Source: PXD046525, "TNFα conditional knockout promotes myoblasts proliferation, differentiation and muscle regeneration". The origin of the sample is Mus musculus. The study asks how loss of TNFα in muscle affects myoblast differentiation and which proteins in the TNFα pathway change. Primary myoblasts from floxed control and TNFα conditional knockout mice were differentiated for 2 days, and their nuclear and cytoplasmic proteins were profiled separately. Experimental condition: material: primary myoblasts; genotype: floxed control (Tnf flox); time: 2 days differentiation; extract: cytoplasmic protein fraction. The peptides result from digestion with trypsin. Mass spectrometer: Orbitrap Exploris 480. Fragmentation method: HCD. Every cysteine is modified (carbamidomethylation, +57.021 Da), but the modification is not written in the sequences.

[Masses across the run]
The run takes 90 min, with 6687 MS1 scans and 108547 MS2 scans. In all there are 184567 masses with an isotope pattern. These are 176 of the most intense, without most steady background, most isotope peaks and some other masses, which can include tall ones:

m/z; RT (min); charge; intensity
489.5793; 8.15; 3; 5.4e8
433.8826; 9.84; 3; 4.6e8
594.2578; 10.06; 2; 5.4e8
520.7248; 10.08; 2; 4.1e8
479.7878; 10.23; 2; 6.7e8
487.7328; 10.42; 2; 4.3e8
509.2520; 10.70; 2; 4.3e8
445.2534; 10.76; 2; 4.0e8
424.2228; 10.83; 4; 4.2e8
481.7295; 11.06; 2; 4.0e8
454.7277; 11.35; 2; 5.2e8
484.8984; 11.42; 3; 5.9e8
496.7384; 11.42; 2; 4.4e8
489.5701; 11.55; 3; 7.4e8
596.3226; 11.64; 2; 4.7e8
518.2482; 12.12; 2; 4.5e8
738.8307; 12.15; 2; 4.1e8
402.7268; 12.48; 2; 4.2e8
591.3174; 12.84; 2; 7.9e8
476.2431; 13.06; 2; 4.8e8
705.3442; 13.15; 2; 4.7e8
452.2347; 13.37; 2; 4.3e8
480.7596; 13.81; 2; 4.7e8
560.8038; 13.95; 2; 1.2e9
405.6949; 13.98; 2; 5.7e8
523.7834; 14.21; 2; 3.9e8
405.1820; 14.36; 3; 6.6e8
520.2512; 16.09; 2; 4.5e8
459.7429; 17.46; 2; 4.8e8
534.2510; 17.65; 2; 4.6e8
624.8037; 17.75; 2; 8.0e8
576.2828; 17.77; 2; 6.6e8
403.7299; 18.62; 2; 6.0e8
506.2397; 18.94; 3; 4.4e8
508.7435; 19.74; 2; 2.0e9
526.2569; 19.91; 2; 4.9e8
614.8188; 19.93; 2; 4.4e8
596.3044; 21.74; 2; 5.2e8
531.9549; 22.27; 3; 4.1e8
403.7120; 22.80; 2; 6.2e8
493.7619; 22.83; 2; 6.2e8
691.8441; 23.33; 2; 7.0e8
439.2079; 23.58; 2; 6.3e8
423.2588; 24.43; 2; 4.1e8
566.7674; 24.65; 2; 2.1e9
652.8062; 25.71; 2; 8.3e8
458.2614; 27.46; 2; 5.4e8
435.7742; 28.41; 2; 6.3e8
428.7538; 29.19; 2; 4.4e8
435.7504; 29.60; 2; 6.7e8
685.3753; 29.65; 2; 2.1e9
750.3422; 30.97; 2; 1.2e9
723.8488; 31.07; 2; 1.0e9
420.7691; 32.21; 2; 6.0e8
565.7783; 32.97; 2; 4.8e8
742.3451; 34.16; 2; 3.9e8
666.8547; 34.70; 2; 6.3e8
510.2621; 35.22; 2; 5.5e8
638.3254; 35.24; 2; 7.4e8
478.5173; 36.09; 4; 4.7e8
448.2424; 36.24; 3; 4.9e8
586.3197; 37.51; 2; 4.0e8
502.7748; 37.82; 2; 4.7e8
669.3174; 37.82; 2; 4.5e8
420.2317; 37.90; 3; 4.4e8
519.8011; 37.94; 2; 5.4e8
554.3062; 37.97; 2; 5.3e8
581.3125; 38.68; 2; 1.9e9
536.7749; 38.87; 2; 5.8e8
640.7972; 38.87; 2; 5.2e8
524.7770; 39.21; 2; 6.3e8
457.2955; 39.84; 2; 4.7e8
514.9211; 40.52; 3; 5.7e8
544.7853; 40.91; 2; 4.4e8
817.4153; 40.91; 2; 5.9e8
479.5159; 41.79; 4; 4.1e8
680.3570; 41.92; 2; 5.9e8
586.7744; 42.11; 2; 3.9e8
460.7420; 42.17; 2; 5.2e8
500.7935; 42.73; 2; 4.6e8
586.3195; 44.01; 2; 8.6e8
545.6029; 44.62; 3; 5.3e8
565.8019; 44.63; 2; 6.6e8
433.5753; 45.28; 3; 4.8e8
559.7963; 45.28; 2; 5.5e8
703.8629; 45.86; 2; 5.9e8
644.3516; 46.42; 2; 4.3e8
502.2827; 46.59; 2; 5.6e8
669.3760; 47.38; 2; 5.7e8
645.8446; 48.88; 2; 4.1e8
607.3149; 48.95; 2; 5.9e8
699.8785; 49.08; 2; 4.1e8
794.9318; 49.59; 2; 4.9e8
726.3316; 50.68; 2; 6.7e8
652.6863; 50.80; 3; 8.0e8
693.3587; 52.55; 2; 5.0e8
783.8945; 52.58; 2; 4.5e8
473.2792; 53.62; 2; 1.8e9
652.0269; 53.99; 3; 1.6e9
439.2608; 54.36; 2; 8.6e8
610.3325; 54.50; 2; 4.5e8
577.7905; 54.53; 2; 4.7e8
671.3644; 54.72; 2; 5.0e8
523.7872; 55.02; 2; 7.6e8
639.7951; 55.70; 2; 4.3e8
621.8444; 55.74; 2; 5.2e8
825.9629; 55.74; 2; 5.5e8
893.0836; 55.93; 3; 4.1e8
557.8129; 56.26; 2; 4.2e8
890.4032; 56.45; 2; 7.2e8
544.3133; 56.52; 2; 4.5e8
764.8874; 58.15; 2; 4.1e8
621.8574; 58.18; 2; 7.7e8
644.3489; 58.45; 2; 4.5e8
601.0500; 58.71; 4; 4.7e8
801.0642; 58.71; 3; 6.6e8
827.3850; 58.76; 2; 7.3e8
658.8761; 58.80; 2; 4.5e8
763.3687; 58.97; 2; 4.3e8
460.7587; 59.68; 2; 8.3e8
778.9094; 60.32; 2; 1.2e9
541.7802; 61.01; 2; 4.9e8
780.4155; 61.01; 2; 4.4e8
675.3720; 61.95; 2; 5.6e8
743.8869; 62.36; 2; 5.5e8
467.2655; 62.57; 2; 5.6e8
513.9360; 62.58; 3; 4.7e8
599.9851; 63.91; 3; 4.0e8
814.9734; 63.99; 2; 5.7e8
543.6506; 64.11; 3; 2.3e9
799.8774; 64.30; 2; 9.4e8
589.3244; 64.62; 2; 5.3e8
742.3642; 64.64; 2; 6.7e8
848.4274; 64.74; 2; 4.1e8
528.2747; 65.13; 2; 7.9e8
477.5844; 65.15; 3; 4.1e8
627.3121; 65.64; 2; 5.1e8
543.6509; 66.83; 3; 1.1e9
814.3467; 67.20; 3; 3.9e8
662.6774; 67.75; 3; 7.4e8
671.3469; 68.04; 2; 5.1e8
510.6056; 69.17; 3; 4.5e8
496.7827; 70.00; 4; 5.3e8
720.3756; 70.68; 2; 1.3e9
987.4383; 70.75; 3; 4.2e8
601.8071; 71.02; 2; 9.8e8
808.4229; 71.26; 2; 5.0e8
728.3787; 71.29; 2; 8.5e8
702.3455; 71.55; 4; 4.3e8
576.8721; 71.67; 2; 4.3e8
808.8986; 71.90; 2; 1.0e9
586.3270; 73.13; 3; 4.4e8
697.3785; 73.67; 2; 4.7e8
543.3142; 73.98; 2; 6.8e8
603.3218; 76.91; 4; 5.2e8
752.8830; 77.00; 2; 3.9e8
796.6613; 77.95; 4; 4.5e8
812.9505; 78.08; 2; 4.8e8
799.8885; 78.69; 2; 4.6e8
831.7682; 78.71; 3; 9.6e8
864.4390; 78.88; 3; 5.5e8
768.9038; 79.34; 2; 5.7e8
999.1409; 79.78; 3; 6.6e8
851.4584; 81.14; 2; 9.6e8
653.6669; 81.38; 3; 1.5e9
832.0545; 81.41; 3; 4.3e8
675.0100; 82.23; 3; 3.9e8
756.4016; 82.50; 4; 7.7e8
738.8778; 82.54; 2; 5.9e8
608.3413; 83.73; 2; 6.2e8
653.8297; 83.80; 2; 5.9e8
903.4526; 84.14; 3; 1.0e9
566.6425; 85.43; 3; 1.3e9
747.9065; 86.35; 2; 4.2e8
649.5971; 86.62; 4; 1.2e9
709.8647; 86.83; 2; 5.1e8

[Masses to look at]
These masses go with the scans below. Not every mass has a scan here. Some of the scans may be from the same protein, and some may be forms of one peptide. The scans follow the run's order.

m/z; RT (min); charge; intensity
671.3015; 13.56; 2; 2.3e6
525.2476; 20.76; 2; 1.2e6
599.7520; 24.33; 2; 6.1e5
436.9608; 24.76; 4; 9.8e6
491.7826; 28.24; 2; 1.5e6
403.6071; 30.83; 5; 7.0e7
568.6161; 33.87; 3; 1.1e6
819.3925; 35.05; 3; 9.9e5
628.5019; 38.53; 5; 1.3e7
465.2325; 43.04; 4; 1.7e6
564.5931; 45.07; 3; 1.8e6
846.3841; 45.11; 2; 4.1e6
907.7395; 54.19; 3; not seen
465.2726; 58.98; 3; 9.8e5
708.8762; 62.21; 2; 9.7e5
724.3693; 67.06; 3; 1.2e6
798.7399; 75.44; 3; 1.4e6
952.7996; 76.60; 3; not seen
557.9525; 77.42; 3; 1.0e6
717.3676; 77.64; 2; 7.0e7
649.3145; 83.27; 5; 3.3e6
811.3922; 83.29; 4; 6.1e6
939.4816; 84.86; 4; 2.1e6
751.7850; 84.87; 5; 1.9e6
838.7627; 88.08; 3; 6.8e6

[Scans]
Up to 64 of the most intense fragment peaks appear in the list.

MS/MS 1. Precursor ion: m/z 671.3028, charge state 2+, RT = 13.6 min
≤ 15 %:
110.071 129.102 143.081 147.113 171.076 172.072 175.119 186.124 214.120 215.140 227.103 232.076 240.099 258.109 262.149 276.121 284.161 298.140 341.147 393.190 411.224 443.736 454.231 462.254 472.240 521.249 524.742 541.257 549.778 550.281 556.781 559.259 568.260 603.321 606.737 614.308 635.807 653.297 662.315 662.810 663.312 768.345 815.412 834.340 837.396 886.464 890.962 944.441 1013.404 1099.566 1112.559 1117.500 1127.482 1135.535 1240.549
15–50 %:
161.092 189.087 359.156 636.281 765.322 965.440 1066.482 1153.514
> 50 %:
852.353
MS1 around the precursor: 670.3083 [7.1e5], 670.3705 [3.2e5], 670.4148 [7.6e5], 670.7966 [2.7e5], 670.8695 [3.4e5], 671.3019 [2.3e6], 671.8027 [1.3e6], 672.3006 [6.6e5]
Ions assigned:
ion	m/z
a2	161.092
b2-H2O	171.076
y1	175.119
b2	189.087
int. TL	215.140
b3-H2O	258.109
y2	262.149
b3	276.121
b4-H2O	359.156
y3	393.190
b5-H2O	472.240
y4	521.249
y9-H2O++	524.742
y10-H2O++	568.260
y5	636.281
y6	765.322
y7-H2O	834.340
y7	852.353
y8	965.440
y9	1066.482
y10	1153.514
y11	1240.549
Candidate sequences:
1. TSSTLSEDQMSR | 99%

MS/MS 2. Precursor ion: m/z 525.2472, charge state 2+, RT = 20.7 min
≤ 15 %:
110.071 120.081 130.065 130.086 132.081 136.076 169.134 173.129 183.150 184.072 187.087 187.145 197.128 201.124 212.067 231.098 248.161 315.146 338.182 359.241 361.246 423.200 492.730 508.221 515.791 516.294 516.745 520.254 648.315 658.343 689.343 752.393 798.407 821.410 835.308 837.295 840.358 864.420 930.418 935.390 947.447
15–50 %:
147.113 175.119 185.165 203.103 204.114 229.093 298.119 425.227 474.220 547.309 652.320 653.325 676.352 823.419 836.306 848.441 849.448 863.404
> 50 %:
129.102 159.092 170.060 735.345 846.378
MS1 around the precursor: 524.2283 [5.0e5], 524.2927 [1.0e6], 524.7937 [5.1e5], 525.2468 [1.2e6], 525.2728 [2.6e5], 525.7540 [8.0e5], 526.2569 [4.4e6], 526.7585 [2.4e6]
Ions assigned:
ion	m/z
imm W	159.092
y1	175.119
b2-NH3	298.119
b2	315.146
y3	359.241
y7-H2O++	423.200
y5	648.315
y6	735.345
y7-NH3	846.378
y7	863.404
Candidate sequences:
1. WQSCEALR | 99%

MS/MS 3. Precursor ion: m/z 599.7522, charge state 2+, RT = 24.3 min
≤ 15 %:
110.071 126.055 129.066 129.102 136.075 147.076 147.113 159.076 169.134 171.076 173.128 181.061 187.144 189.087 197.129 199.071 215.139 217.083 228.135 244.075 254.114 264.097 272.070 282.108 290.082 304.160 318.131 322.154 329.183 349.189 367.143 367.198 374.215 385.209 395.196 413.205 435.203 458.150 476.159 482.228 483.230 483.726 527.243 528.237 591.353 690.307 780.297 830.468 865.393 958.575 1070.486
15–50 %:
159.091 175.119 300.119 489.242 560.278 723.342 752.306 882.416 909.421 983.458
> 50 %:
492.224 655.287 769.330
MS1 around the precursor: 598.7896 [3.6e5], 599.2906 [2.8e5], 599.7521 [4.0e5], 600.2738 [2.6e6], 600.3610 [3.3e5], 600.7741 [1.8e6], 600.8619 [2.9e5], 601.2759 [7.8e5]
Ions assigned:
ion	m/z
imm Y	136.075
imm W	159.091
y1	175.119
b2-H2O	272.070
b2	290.082
y4	374.215
b3-H2O	458.150
b3	476.159
y5	489.242
y6	560.278
y7	723.342
y8	909.421
Candidate sequences:
1. ECWYAN[Deamidated]GAAR | 99%

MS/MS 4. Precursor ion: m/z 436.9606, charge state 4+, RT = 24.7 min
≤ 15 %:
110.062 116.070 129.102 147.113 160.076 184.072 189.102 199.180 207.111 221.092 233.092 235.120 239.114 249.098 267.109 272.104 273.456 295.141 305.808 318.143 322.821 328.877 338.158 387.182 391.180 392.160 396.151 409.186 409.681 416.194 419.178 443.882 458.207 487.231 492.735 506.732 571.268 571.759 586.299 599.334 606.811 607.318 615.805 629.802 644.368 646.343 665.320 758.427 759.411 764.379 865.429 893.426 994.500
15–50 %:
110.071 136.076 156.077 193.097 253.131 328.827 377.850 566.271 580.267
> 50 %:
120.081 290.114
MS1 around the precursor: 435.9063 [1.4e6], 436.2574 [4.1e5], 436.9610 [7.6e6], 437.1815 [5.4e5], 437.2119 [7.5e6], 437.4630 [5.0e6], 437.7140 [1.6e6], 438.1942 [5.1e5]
Ions assigned:
ion	m/z
imm H	110.071
imm F	120.081
imm Y	136.076
y1	156.077
y2-H2O	235.120
a2	239.114
b2-H2O	249.098
y2	253.131
b2	267.109
b6+++	273.456
b7+++	305.808
b8+++	338.158
b9+++	387.182
b3	396.151
b6++	409.681
y3	416.194
b11+++	443.882
b7++	458.207
y4	487.231
b8++	506.732
b9-H2O++	571.268
b9-NH3++	571.759
b9++	580.267
y5	586.299
y10++	606.811
b10++	629.802
b11++	665.320
Candidate sequences:
1. HEEHERPPFVAYPH | 99%

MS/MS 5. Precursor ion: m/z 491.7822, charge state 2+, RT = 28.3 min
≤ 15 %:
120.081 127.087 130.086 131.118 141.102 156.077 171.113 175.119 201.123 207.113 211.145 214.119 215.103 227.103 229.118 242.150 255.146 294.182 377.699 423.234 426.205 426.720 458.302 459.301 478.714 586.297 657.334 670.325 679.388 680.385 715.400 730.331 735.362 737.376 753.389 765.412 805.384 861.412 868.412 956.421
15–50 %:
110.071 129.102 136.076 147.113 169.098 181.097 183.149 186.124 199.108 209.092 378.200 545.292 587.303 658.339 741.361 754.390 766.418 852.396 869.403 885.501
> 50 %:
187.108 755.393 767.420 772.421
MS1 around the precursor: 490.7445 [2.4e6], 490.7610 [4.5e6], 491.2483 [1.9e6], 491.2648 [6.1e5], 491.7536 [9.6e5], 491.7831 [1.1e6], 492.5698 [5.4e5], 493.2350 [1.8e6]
Ions assigned:
ion	m/z
y1-H2O	129.102
y1-NH3	130.086
y1	147.113
a2	183.149
y2-NH3	201.123
b2	211.145
y8-NH3++	378.200
y5	545.292
y7	715.400
y8-NH3	755.393
b8	765.412
y8	772.421
y9	885.501
Candidate sequences:
1. PLGGLPETAK | 99%

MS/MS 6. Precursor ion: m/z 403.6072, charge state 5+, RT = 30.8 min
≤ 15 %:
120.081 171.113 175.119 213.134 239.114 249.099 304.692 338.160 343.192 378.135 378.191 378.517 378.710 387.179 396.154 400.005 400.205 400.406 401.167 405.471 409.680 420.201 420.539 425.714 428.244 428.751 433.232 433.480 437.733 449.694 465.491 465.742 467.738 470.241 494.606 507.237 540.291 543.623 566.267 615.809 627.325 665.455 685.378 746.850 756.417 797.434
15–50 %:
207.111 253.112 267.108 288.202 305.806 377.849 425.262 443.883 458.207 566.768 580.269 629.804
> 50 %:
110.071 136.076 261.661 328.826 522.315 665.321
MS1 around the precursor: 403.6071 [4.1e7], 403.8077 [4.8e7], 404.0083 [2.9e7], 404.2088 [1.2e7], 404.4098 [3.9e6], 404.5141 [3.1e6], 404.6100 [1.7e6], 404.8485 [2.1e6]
Relative to scan 4, this peptide measures about 269.19 Da heavier. Recurring here: that scan's b7++, b7+++, b8+++, b9++, b9+++, b10++, b11++ and b11+++. Moved by the same mass: that scan's y1 to 425.262 (y3 here), y2 to 522.315 (y4 here), y3 to 685.378 (y5 here), y4 to 756.417 (y6 here).
Ions assigned:
ion	m/z
imm H	110.071
imm F	120.081
imm Y	136.076
int. VA	171.113
y1	175.119
y3++	213.134
a2	239.114
b2-H2O	249.099
y4++	261.661
b2	267.108
y2	288.202
b7+++	305.806
b8+++	338.160
y5++	343.192
b3-H2O	378.135
y6++	378.710
b9+++	387.179
b3	396.154
p-H2O^5	400.005
p-NH3^5	400.205
p-NH3^5 iso1	400.406
b6-NH3++	401.167
b6++	409.680
b10+++	420.201
b10+++ iso1	420.539
y3	425.262
y7++	428.244
b11+++	443.883
b7-NH3++	449.694
b7++	458.207
y12+++	494.606
y4	522.315
y13+++	540.291
b9++	580.269
b10++	629.804
b11++	665.321
y5	685.378
b12++	746.850
y6	756.417
Candidate sequences:
1. HEEHERPPFVAYPHLR | 99%

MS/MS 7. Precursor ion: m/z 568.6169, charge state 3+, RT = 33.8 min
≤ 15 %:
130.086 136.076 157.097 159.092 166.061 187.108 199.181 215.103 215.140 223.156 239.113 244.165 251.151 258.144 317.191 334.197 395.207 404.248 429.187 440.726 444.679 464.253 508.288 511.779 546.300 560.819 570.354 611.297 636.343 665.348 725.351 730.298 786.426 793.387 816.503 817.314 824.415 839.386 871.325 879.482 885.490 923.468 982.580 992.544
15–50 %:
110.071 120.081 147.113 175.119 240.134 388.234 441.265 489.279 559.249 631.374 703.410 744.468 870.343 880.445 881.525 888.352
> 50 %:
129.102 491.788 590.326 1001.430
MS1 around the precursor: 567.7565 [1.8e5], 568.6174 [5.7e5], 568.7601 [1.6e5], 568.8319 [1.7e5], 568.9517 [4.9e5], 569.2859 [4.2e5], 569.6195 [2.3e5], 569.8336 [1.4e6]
Ions assigned:
ion	m/z
imm H	110.071
imm F	120.081
y1	175.119
y3	317.191
y4	388.234
b4	429.187
b9++	444.679
y5	489.279
y6	590.326
y7	703.410
y8	816.503
b8	817.314
b9-H2O	870.343
b9	888.352
b10	1001.430
Candidate sequences:
1. GFHSGEDSALITTAAAR | 99%

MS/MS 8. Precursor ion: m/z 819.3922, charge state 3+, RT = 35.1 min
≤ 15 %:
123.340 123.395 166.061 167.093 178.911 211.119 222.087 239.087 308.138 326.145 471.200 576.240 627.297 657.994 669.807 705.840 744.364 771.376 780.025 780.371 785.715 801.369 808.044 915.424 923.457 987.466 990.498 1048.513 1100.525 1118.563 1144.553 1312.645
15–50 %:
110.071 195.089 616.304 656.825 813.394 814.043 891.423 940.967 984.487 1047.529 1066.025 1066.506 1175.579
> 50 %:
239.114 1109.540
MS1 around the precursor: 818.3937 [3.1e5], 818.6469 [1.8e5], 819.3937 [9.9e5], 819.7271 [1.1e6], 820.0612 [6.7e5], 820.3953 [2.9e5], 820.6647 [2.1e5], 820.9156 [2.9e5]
Ions assigned:
ion	m/z
imm H	110.071
int. HG-CO	167.093
int. HG	195.089
a2	211.119
b2	239.114
b3-H2O	308.138
b3	326.145
b4-H2O	471.200
b5	576.240
y6	616.304
y13++	656.825
b12++	669.807
y7	744.364
y15++	771.376
p-H2O+++	813.394
y8	891.423
b8	915.424
y18++	940.967
y19++	984.487
y9	990.498
y10	1047.529
y20++	1066.025
y21-H2O++	1100.525
y21++	1109.540
y11	1118.563
y12	1175.579
y13	1312.645
Candidate sequences:
1. THSYSPLETQHGAGVFQPESAGR | 99%

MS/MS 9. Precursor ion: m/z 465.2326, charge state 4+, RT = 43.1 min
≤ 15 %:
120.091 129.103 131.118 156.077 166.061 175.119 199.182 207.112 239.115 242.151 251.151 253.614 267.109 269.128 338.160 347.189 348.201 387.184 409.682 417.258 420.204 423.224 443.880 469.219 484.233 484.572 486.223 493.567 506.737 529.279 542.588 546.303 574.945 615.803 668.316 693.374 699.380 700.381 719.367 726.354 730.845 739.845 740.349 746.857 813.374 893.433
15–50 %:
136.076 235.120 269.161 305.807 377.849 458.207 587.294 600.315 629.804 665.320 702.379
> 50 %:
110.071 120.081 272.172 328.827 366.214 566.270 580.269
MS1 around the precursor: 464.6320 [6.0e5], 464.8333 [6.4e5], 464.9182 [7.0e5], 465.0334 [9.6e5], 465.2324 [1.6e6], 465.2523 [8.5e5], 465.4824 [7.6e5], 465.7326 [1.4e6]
Against scan 4, this peptide measures about 113.09 Da heavier. The peaks in common include that scan's b7+++, b8++, b8+++, b9++, b9+++, b10++, b11++ and b11+++. Shifted by that mass: that scan's y1 to 269.161 (y2 here), y2 to 366.214 (y3 here), y3 to 529.279 (y4 here), y4 to 600.315 (y5 here), y5 to 699.380 (y6 here).
Ions assigned:
ion	m/z
imm H	110.071
imm F	120.081
imm Y	136.076
int. PH	235.120
a2	239.115
y2-H2O	251.151
b2	267.109
y2	269.161
b7+++	305.807
b8+++	338.160
y3-H2O	348.201
y3	366.214
b9+++	387.184
b6++	409.682
b10+++	420.204
b11+++	443.880
b7++	458.207
int. AYPH	469.219
b8++	506.737
y4	529.279
b9++	580.269
y5	600.315
b10++	629.804
b11++	665.320
y6	699.380
b12++	746.857
Candidate sequences:
1. HEEHERPPFVAYPHL | 99%

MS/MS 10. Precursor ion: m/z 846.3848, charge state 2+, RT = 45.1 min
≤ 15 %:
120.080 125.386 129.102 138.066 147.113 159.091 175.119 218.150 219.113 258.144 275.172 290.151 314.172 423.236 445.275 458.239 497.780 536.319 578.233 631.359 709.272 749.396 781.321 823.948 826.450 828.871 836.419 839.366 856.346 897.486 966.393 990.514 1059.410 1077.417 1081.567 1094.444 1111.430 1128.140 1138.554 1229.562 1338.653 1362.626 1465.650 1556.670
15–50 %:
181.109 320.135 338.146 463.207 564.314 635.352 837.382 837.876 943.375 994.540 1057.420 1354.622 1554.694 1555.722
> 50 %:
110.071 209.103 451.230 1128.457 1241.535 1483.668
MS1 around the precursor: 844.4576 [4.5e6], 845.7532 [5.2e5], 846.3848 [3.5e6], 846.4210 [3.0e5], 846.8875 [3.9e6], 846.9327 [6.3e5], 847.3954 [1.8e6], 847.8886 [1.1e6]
Ions assigned:
ion	m/z
imm H	110.071
imm F	120.080
y1	175.119
a2	181.109
b2	209.103
int. AEL	314.172
b3-H2O	320.135
b3	338.146
a4	423.236
b4	451.230
y3	463.207
a5	536.319
b5	564.314
y4	578.233
b6	635.352
y5	709.272
b7	749.396
b8	836.419
p-H2O++	837.382
p-NH3++	837.876
y6	856.346
y7	943.375
y8	1057.420
y9-NH3	1111.430
y9	1128.457
b11	1229.562
y10	1241.535
y11	1354.622
y12-H2O	1465.650
y12	1483.668
y13	1554.694
Candidate sequences:
1. HAELIANSFMDQCR | 99%

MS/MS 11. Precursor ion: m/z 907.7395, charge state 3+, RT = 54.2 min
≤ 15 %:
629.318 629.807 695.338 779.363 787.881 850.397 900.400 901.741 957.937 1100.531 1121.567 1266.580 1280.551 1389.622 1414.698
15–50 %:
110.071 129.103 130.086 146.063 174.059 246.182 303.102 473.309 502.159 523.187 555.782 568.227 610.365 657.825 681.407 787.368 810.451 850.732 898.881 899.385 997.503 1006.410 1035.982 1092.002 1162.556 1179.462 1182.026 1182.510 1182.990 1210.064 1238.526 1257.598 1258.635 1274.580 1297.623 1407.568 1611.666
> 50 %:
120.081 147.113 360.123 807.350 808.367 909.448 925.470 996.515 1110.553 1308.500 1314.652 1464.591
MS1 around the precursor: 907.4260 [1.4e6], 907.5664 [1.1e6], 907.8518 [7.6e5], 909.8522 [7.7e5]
Ions assigned:
ion	m/z
imm H	110.071
imm F	120.081
y1-H2O	129.103
y1-NH3	130.086
a1	146.063
y1	147.113
b1	174.059
y2	246.182
b2	303.102
b3	360.123
y4	473.309
int. PCDE	502.159
b4	523.187
y10++	555.782
y5	610.365
y11++	629.318
y12++	657.825
y6	681.407
b6	807.350
y7	810.451
b15++	898.881
b15++ iso1	899.385
y16-H2O++	900.400
p-H2O+++	901.741
y8	925.470
y17++	957.937
y9	996.515
y18++	1035.982
y10	1110.553
b9	1179.462
y21++	1210.064
b21++	1238.526
y22++	1274.580
y12-NH3	1297.623
b10	1308.500
y12	1314.652
b11	1407.568
b12	1464.591
b13	1611.666
Candidate sequences:
1. [Acetyl]-MEGYQRPCDEVGFNADEAHNIVK | 99%

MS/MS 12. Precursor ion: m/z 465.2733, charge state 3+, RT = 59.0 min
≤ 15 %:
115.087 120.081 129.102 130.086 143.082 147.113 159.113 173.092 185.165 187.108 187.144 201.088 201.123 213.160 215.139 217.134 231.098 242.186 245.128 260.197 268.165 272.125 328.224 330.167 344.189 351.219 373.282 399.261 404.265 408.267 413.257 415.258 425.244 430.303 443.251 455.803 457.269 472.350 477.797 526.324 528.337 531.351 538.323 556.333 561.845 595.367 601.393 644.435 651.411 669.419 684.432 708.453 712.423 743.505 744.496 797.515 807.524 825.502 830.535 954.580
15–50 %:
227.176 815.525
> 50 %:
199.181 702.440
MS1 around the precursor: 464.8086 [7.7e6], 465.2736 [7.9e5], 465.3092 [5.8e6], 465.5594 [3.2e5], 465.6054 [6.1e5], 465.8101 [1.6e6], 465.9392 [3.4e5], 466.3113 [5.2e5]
Ions assigned:
ion	m/z
a2	115.087
imm F	120.081
b2	143.082
b3	272.125
y7++	404.265
y8++	477.797
y9++	526.324
y10++	561.845
y5	595.367
y6	708.453
y7	807.524
y8	954.580
Candidate sequences:
1. AAEAPFVIHAVIR | 90%
Probably co-isolated: LLTEVILK, 2+, precursor 464.81. Ions: y1 147.113, b2 227.176, y2 260.197, b3 328.224, y3 373.282, b4 457.269, y4 472.350, b5 556.333, y5 601.393, b6 669.419, y6 702.440, y7 815.525

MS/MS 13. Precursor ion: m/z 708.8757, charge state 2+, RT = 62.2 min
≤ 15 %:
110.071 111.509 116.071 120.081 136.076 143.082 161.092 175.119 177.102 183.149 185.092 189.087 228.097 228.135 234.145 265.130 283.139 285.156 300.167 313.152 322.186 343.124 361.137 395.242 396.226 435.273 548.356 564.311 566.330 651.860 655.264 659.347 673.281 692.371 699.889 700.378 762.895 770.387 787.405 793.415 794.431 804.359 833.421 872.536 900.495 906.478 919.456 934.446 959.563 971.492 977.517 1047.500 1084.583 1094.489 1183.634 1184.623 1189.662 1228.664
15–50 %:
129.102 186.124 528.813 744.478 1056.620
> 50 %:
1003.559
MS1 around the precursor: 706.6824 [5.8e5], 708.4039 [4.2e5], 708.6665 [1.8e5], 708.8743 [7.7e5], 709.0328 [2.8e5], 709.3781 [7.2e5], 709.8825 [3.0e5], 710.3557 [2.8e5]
Ions assigned:
ion	m/z
imm F	120.081
a2	161.092
y1	175.119
b2	189.087
b3-H2O	228.097
int. PSQ	313.152
y2	322.186
b4-H2O	343.124
b4	361.137
y3	435.273
y9++	528.813
y4	548.356
b7-H2O	655.264
b7	673.281
y6	744.478
y7	872.536
y8	959.563
y9	1056.620
y11	1228.664
Candidate sequences:
1. STGDPSQPVLLFR | 99%

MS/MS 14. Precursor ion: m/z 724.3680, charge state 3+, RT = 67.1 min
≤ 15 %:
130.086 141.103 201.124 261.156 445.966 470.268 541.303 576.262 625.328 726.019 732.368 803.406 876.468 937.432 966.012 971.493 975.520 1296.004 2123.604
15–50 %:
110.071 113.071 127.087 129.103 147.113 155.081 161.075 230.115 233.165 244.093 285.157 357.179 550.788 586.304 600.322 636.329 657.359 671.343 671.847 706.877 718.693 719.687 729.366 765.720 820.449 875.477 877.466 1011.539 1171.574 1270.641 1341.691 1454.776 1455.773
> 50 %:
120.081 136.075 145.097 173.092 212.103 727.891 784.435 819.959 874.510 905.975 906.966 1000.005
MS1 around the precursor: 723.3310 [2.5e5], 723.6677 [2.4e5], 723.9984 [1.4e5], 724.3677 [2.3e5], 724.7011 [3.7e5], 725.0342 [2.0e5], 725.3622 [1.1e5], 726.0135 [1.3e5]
Ions assigned:
ion	m/z
imm H	110.071
y1-H2O	129.103
y1-NH3	130.086
a2	145.097
y1	147.113
b2-H2O	155.081
b2	173.092
int. SI	201.124
b3-H2O	212.103
b3	230.115
int. GDA	244.093
int. GDAL	357.179
y10++	586.304
y12++	671.343
y12++ iso1	671.847
p-NH3+++	718.693
y13++	727.891
y14++	784.435
y15++	819.959
y16++	877.466
y17++	905.975
y18++	971.493
y19++	1000.005
y9	1011.539
y10	1171.574
y11	1270.641
y12	1341.691
y13	1454.776
y13 iso1	1455.773
Candidate sequences:
1. ATGMGDALLAVCHPDSITTIK | 99%

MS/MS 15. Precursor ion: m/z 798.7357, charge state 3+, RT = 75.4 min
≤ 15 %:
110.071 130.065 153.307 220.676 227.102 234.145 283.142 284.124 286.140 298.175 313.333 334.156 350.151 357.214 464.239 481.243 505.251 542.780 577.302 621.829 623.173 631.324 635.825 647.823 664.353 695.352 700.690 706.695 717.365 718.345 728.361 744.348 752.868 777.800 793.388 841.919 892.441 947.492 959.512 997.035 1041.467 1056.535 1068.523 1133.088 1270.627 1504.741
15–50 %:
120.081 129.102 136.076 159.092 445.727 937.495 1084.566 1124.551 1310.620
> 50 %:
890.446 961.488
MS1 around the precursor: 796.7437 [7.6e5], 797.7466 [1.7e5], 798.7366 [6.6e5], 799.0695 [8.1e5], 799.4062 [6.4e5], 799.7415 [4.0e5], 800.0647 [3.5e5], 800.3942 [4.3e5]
Ions assigned:
ion	m/z
imm F	120.081
y1-H2O	129.102
imm Y	136.076
imm W	159.092
int. EP	227.102
y2	234.145
int. EPG	284.124
int. SPI	298.175
int. FW	334.156
int. WY	350.151
b3	357.214
y8++	445.727
y4	464.239
y9++	481.243
b10++	542.780
b11++	635.825
y6	664.353
b12++	717.365
b13++	752.868
y7	793.388
y8	890.446
b9	937.495
y9	961.488
b10	1084.566
y10	1124.551
b11	1270.627
y11	1310.620
b13	1504.741
Candidate sequences:
1. VKEPGESPIFWYAPESLTESK | 99%

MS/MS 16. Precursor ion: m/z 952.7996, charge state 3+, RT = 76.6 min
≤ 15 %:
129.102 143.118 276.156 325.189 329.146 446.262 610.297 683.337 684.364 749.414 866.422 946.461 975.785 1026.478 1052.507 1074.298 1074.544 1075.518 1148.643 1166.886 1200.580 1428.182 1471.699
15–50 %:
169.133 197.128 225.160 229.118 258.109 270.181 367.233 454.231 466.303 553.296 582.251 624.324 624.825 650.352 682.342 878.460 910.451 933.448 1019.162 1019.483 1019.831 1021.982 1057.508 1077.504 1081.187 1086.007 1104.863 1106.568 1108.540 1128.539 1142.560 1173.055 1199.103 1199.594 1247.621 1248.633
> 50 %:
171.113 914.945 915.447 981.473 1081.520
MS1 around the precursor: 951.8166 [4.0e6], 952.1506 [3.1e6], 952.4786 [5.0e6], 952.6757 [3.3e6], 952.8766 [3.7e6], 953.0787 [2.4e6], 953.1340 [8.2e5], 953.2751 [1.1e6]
Ions assigned:
ion	m/z
y1-H2O	129.102
y2	276.156
y18++	1021.982
y9-H2O	1057.508
y9	1075.518
y19-NH3++	1077.504
y19++	1086.007
y20++	1142.560
y21++	1199.103
y22++	1248.633
Candidate sequences:
1. GTSDVLLQAETLAEEHSELSQQVDEK | 90%

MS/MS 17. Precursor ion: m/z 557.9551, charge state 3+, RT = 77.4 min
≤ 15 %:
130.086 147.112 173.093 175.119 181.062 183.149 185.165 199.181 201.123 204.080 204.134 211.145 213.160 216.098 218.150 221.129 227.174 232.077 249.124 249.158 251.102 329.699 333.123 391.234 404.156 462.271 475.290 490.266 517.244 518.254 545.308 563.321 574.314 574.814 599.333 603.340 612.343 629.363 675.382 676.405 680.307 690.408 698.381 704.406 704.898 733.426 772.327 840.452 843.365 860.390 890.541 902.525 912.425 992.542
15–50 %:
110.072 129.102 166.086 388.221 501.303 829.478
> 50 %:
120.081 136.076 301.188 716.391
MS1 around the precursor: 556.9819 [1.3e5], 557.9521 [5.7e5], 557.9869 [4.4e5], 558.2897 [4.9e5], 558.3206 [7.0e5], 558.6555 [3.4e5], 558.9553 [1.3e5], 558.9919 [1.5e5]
Ions assigned:
ion	m/z
y1-H2O	129.102
y1-NH3	130.086
imm Y	136.076
y1	147.112
int. TA	173.093
int. LS	201.123
a2	204.080
y2	204.134
int. SQ	216.098
b2	232.077
y3	301.188
b3	333.123
y4	388.221
b4	404.156
y5	501.303
b5	517.244
y6	629.363
b6	680.307
y7-H2O	698.381
y7	716.391
y8	829.478
b7	843.365
y9	992.542
Candidate sequences:
1. ACTALYYLSQLSPGK | 99%

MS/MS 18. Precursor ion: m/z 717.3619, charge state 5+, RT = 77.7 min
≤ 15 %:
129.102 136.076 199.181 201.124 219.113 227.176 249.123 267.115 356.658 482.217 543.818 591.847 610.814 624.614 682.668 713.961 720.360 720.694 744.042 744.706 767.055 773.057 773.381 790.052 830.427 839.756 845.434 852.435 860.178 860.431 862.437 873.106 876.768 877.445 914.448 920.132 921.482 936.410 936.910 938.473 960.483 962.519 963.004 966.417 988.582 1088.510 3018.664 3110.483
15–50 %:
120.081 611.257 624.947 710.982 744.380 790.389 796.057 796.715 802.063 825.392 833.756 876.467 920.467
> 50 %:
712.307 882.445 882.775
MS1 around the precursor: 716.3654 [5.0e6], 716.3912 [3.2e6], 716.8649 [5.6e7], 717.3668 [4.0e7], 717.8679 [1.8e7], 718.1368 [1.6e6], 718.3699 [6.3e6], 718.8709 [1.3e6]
Ions assigned:
ion	m/z
imm F	120.081
int. LI-CO	199.181
int. SL	201.124
b4-NH3++	219.113
int. LI	227.176
y5++	356.658
y3	482.217
y4	611.257
b18+++	682.668
y5	712.307
p-NH3^5	713.961
b19+++	720.360
b19+++ iso1	720.694
b20+++	744.042
b20+++ iso1	744.380
b21+++	773.057
b22+++	802.063
y6	825.392
b23+++	839.756
b24+++	882.445
y22+++	882.775
b25+++	920.132
y7	938.473
Candidate sequences:
1. KSTHAVELACRDPSQVEHLASSLQLITECFR | 90%

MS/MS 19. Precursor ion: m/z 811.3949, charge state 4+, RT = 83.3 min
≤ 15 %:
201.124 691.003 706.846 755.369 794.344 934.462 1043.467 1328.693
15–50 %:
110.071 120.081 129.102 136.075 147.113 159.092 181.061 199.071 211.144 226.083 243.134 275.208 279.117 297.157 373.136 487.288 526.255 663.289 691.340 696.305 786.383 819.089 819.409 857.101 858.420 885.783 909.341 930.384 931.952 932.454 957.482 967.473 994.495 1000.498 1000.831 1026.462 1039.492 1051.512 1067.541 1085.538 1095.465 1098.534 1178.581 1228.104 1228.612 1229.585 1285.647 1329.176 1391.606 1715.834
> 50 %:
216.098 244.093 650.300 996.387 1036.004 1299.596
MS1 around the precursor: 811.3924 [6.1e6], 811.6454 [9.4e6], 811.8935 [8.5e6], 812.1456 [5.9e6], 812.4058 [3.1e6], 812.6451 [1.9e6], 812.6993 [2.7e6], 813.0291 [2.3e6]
Ions assigned:
ion	m/z
imm H	110.071
imm F	120.081
y1-H2O	129.102
y1	147.113
imm W	159.092
int. SI	201.124
a2	216.098
b2-H2O	226.083
int. EL	243.134
b2	244.093
y2	275.208
b3	373.136
y4	487.288
y17+++	691.003
y17+++ iso1	691.340
b13-H2O++	755.369
y20+++	819.089
y14++	858.420
y22+++	885.783
y15++	931.952
y15++ iso1	932.454
y24+++	957.482
y16++	967.473
y8-NH3	994.495
y25+++	1000.498
y25+++ iso1	1000.831
y17++	1036.004
y18++	1085.538
y9	1098.534
y19++	1178.581
y20++	1228.104
y20++ iso1	1228.612
y10	1229.585
y14	1715.834
Candidate sequences:
1. NEESQSIVWVHAFPELFMSCLNHPDKK | 99%
Probably co-isolated: MFMAATNYLPAQVSDMMNQDR, 3+, precursor 812.03. Ions: b2 279.117, y5 663.289, b8 930.384, y8 996.387, b9 1043.467, y9 1095.465, y12 1391.606

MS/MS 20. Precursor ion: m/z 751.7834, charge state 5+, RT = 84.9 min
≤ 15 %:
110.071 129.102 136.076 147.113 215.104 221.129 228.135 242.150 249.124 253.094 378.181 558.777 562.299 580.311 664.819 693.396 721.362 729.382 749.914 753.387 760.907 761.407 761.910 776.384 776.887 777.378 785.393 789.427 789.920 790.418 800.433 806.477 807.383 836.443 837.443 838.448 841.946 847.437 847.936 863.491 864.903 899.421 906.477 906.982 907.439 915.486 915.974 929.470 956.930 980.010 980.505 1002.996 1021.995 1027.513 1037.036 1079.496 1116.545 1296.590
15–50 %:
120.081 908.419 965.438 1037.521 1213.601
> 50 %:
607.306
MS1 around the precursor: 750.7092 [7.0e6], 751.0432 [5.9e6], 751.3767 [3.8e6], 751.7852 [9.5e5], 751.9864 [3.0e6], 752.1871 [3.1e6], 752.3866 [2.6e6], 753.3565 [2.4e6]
Ions assigned:
ion	m/z
imm H	110.071
imm F	120.081
y1-H2O	129.102
y1	147.113
int. NL	228.135
int. LQ	242.150
b2	253.094
y9++	558.777
b5-H2O	562.299
b5	580.311
y10++	607.306
y11++	664.819
b6	693.396
y12++	721.362
b20+++	729.382
b14++	749.914
y13-H2O++	776.384
y13-NH3++	776.887
y13++	785.393
b15++	800.433
b7	806.477
y14++	841.946
b8	863.491
b17-H2O++	906.477
b17-H2O++ iso1	906.982
b17++	915.486
b18++	980.010
b18++ iso1	980.505
b19++	1037.036
y9	1116.545
y10	1213.601
Candidate sequences:
1. HDIITLLGVGGHWVTTEENLQLDPPDSHCLFLK | 99%

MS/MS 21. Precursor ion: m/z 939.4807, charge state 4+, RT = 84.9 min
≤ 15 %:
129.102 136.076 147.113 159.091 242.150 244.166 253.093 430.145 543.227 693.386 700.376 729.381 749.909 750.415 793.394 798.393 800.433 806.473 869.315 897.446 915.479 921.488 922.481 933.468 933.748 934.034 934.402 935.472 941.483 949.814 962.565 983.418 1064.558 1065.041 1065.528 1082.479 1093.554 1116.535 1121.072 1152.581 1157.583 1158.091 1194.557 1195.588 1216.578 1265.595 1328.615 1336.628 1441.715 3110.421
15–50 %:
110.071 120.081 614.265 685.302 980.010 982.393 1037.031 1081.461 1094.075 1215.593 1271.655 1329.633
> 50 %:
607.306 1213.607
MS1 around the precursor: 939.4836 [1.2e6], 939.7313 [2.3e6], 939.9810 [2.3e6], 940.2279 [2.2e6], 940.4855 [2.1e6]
The same neutral mass as scan 20, at another charge and at about the same time. Shared peaks include that scan's b17++, b18++, b19++, b20+++, y1, y9, y10 and y10++.
Ions assigned:
ion	m/z
imm H	110.071
imm F	120.081
y1-H2O	129.102
y1	147.113
imm W	159.091
int. LQ	242.150
b2	253.093
y10++	607.306
b6	693.386
b13++	700.376
b20+++	729.381
b14++	749.909
b14++ iso1	750.415
b15++	800.433
b7	806.473
b17++	915.479
b9	962.565
b18++	980.010
b19++	1037.031
b20++	1093.554
y9	1116.535
b21++	1157.583
b21++ iso1	1158.091
y10-H2O	1195.588
y10	1213.607
b23++	1271.655
y11	1328.615
y12	1441.715
Candidate sequences:
1. HDIITLLGVGGHWVTTEENLQLDPPDSHCLFLK | 99%

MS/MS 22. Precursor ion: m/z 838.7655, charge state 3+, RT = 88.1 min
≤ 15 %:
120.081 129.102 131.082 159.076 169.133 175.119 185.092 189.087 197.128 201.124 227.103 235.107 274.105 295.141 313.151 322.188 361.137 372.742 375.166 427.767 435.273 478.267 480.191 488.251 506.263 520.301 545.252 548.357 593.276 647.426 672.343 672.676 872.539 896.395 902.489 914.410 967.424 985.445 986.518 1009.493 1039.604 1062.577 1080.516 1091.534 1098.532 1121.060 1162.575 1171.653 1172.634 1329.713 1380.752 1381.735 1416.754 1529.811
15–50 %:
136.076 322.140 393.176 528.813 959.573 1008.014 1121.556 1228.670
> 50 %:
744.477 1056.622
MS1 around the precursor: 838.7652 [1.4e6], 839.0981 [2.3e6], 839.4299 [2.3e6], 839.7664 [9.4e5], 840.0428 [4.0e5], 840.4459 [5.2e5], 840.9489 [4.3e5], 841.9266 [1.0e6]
Compared with scan 13, the neutral mass is about 1097.54 Da heavier. Shared peaks include scan 13's y3, y4, y6, y7, y8, y9, y9++ and y11.
Ions assigned:
ion	m/z
imm F	120.081
a2	131.082
imm Y	136.076
b2	159.076
int. PV-CO	169.133
y1	175.119
int. PS	185.092
int. ST	189.087
int. PV	197.128
int. LS	201.124
int. AY	235.107
int. TGD	274.105
int. PSQ-H2O	295.141
int. PSQ	313.151
b3	322.140
y2	322.188
int. STGD	361.137
y6++	372.742
b4-H2O	375.166
b4	393.176
y3	435.273
a5	478.267
int. CTFA	480.191
b5-H2O	488.251
b5	506.263
y9-NH3++	520.301
y9++	528.813
y4	548.357
y5	647.426
y6	744.477
y7	872.539
b8-H2O	896.395
b8	914.410
y8	959.573
b9	985.445
y9-NH3	1039.604
y9	1056.622
b10-H2O	1080.516
b10	1098.532
y10	1171.653
y11	1228.670
y12	1329.713
y13	1416.754
Candidate sequences:
1. SAYALCTFALSTGDPSQPVLLFR | 99%

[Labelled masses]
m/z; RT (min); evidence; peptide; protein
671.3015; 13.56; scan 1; TSSTLSEDQMSR; Pik3c3
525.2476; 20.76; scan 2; WQSCEALR; Tgfbr1 (or a close relative)
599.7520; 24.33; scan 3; ECWYAN[Deamidated]GAAR; Tgfbr1 (or a close relative)
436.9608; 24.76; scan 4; HEEHERPPFVAYPH; Cox6a1
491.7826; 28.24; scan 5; PLGGLPETAK; Dst
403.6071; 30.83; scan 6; HEEHERPPFVAYPHLR; Cox6a1
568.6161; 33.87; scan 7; GFHSGEDSALITTAAAR; Dst
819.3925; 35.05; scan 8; THSYSPLETQHGAGVFQPESAGR; Dst
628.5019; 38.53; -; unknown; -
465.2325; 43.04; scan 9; HEEHERPPFVAYPHL; Cox6a1
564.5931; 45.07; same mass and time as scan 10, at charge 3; HAELIANSFMDQCR; Atxn10
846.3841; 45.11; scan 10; HAELIANSFMDQCR; Atxn10
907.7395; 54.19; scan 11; [Acetyl]-MEGYQRPCDEVGFNADEAHNIVK; Dynlt3
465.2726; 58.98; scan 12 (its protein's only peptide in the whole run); AAEAPFVIHAVIR; Tmem231 (rests on one peptide)
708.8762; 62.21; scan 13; STGDPSQPVLLFR; Itpa
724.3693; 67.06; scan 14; ATGMGDALLAVCHPDSITTIK; Dst
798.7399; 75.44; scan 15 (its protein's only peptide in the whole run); VKEPGESPIFWYAPESLTESK; Jak2 (rests on one peptide)
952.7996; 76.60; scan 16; GTSDVLLQAETLAEEHSELSQQVDEK; Dst
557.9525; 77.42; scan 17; ACTALYYLSQLSPGK; Cryzl1
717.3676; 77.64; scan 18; KSTHAVELACRDPSQVEHLASSLQLITECFR; Atxn10
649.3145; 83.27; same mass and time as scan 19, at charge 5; NEESQSIVWVHAFPELFMSCLNHPDKK; Atxn10
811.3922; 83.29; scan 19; NEESQSIVWVHAFPELFMSCLNHPDKK; Atxn10
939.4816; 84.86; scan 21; HDIITLLGVGGHWVTTEENLQLDPPDSHCLFLK; Cryzl1
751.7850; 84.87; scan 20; HDIITLLGVGGHWVTTEENLQLDPPDSHCLFLK; Cryzl1
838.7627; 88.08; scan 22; SAYALCTFALSTGDPSQPVLLFR; Itpa

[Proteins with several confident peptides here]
- Scans 2 and 3: 2 peptides of TGF-beta receptor type-1 (Tgfbr1, Q64729). These scans cover residues 458-465 and 473-482 of its 503 residues. Each could also come from a close relative.
- Scans 4, 6 and 9: 3 peptides of Cytochrome c oxidase subunit 6A1, mitochondrial (Cox6a1, P43024). These scans cover residues 65-80 of its 111 residues.
- Scans 5, 7, 8, 14 and 16: 5 peptides of Dystonin (Dst, Q91ZU6). These scans cover residues 2627-2649, 5068-5093, 6336-6345, 6804-6824 and 7284-7300 of its 7393 residues.
- Scans 10, 18 and 19: 3 peptides of Ataxin-10 (Atxn10, P28658). These scans cover residues 56-86, 146-172 and 271-284 of its 475 residues.
- Scans 13 and 22: 2 peptides of Inosine triphosphate pyrophosphatase (Itpa, Q9D892). These scans cover residues 111-133 of its 198 residues.
- Scans 17, 20 and 21: 2 peptides of Quinone oxidoreductase-like protein 1 (Cryzl1, Q921W4). These scans cover residues 132-146 and 245-277 of its 348 residues.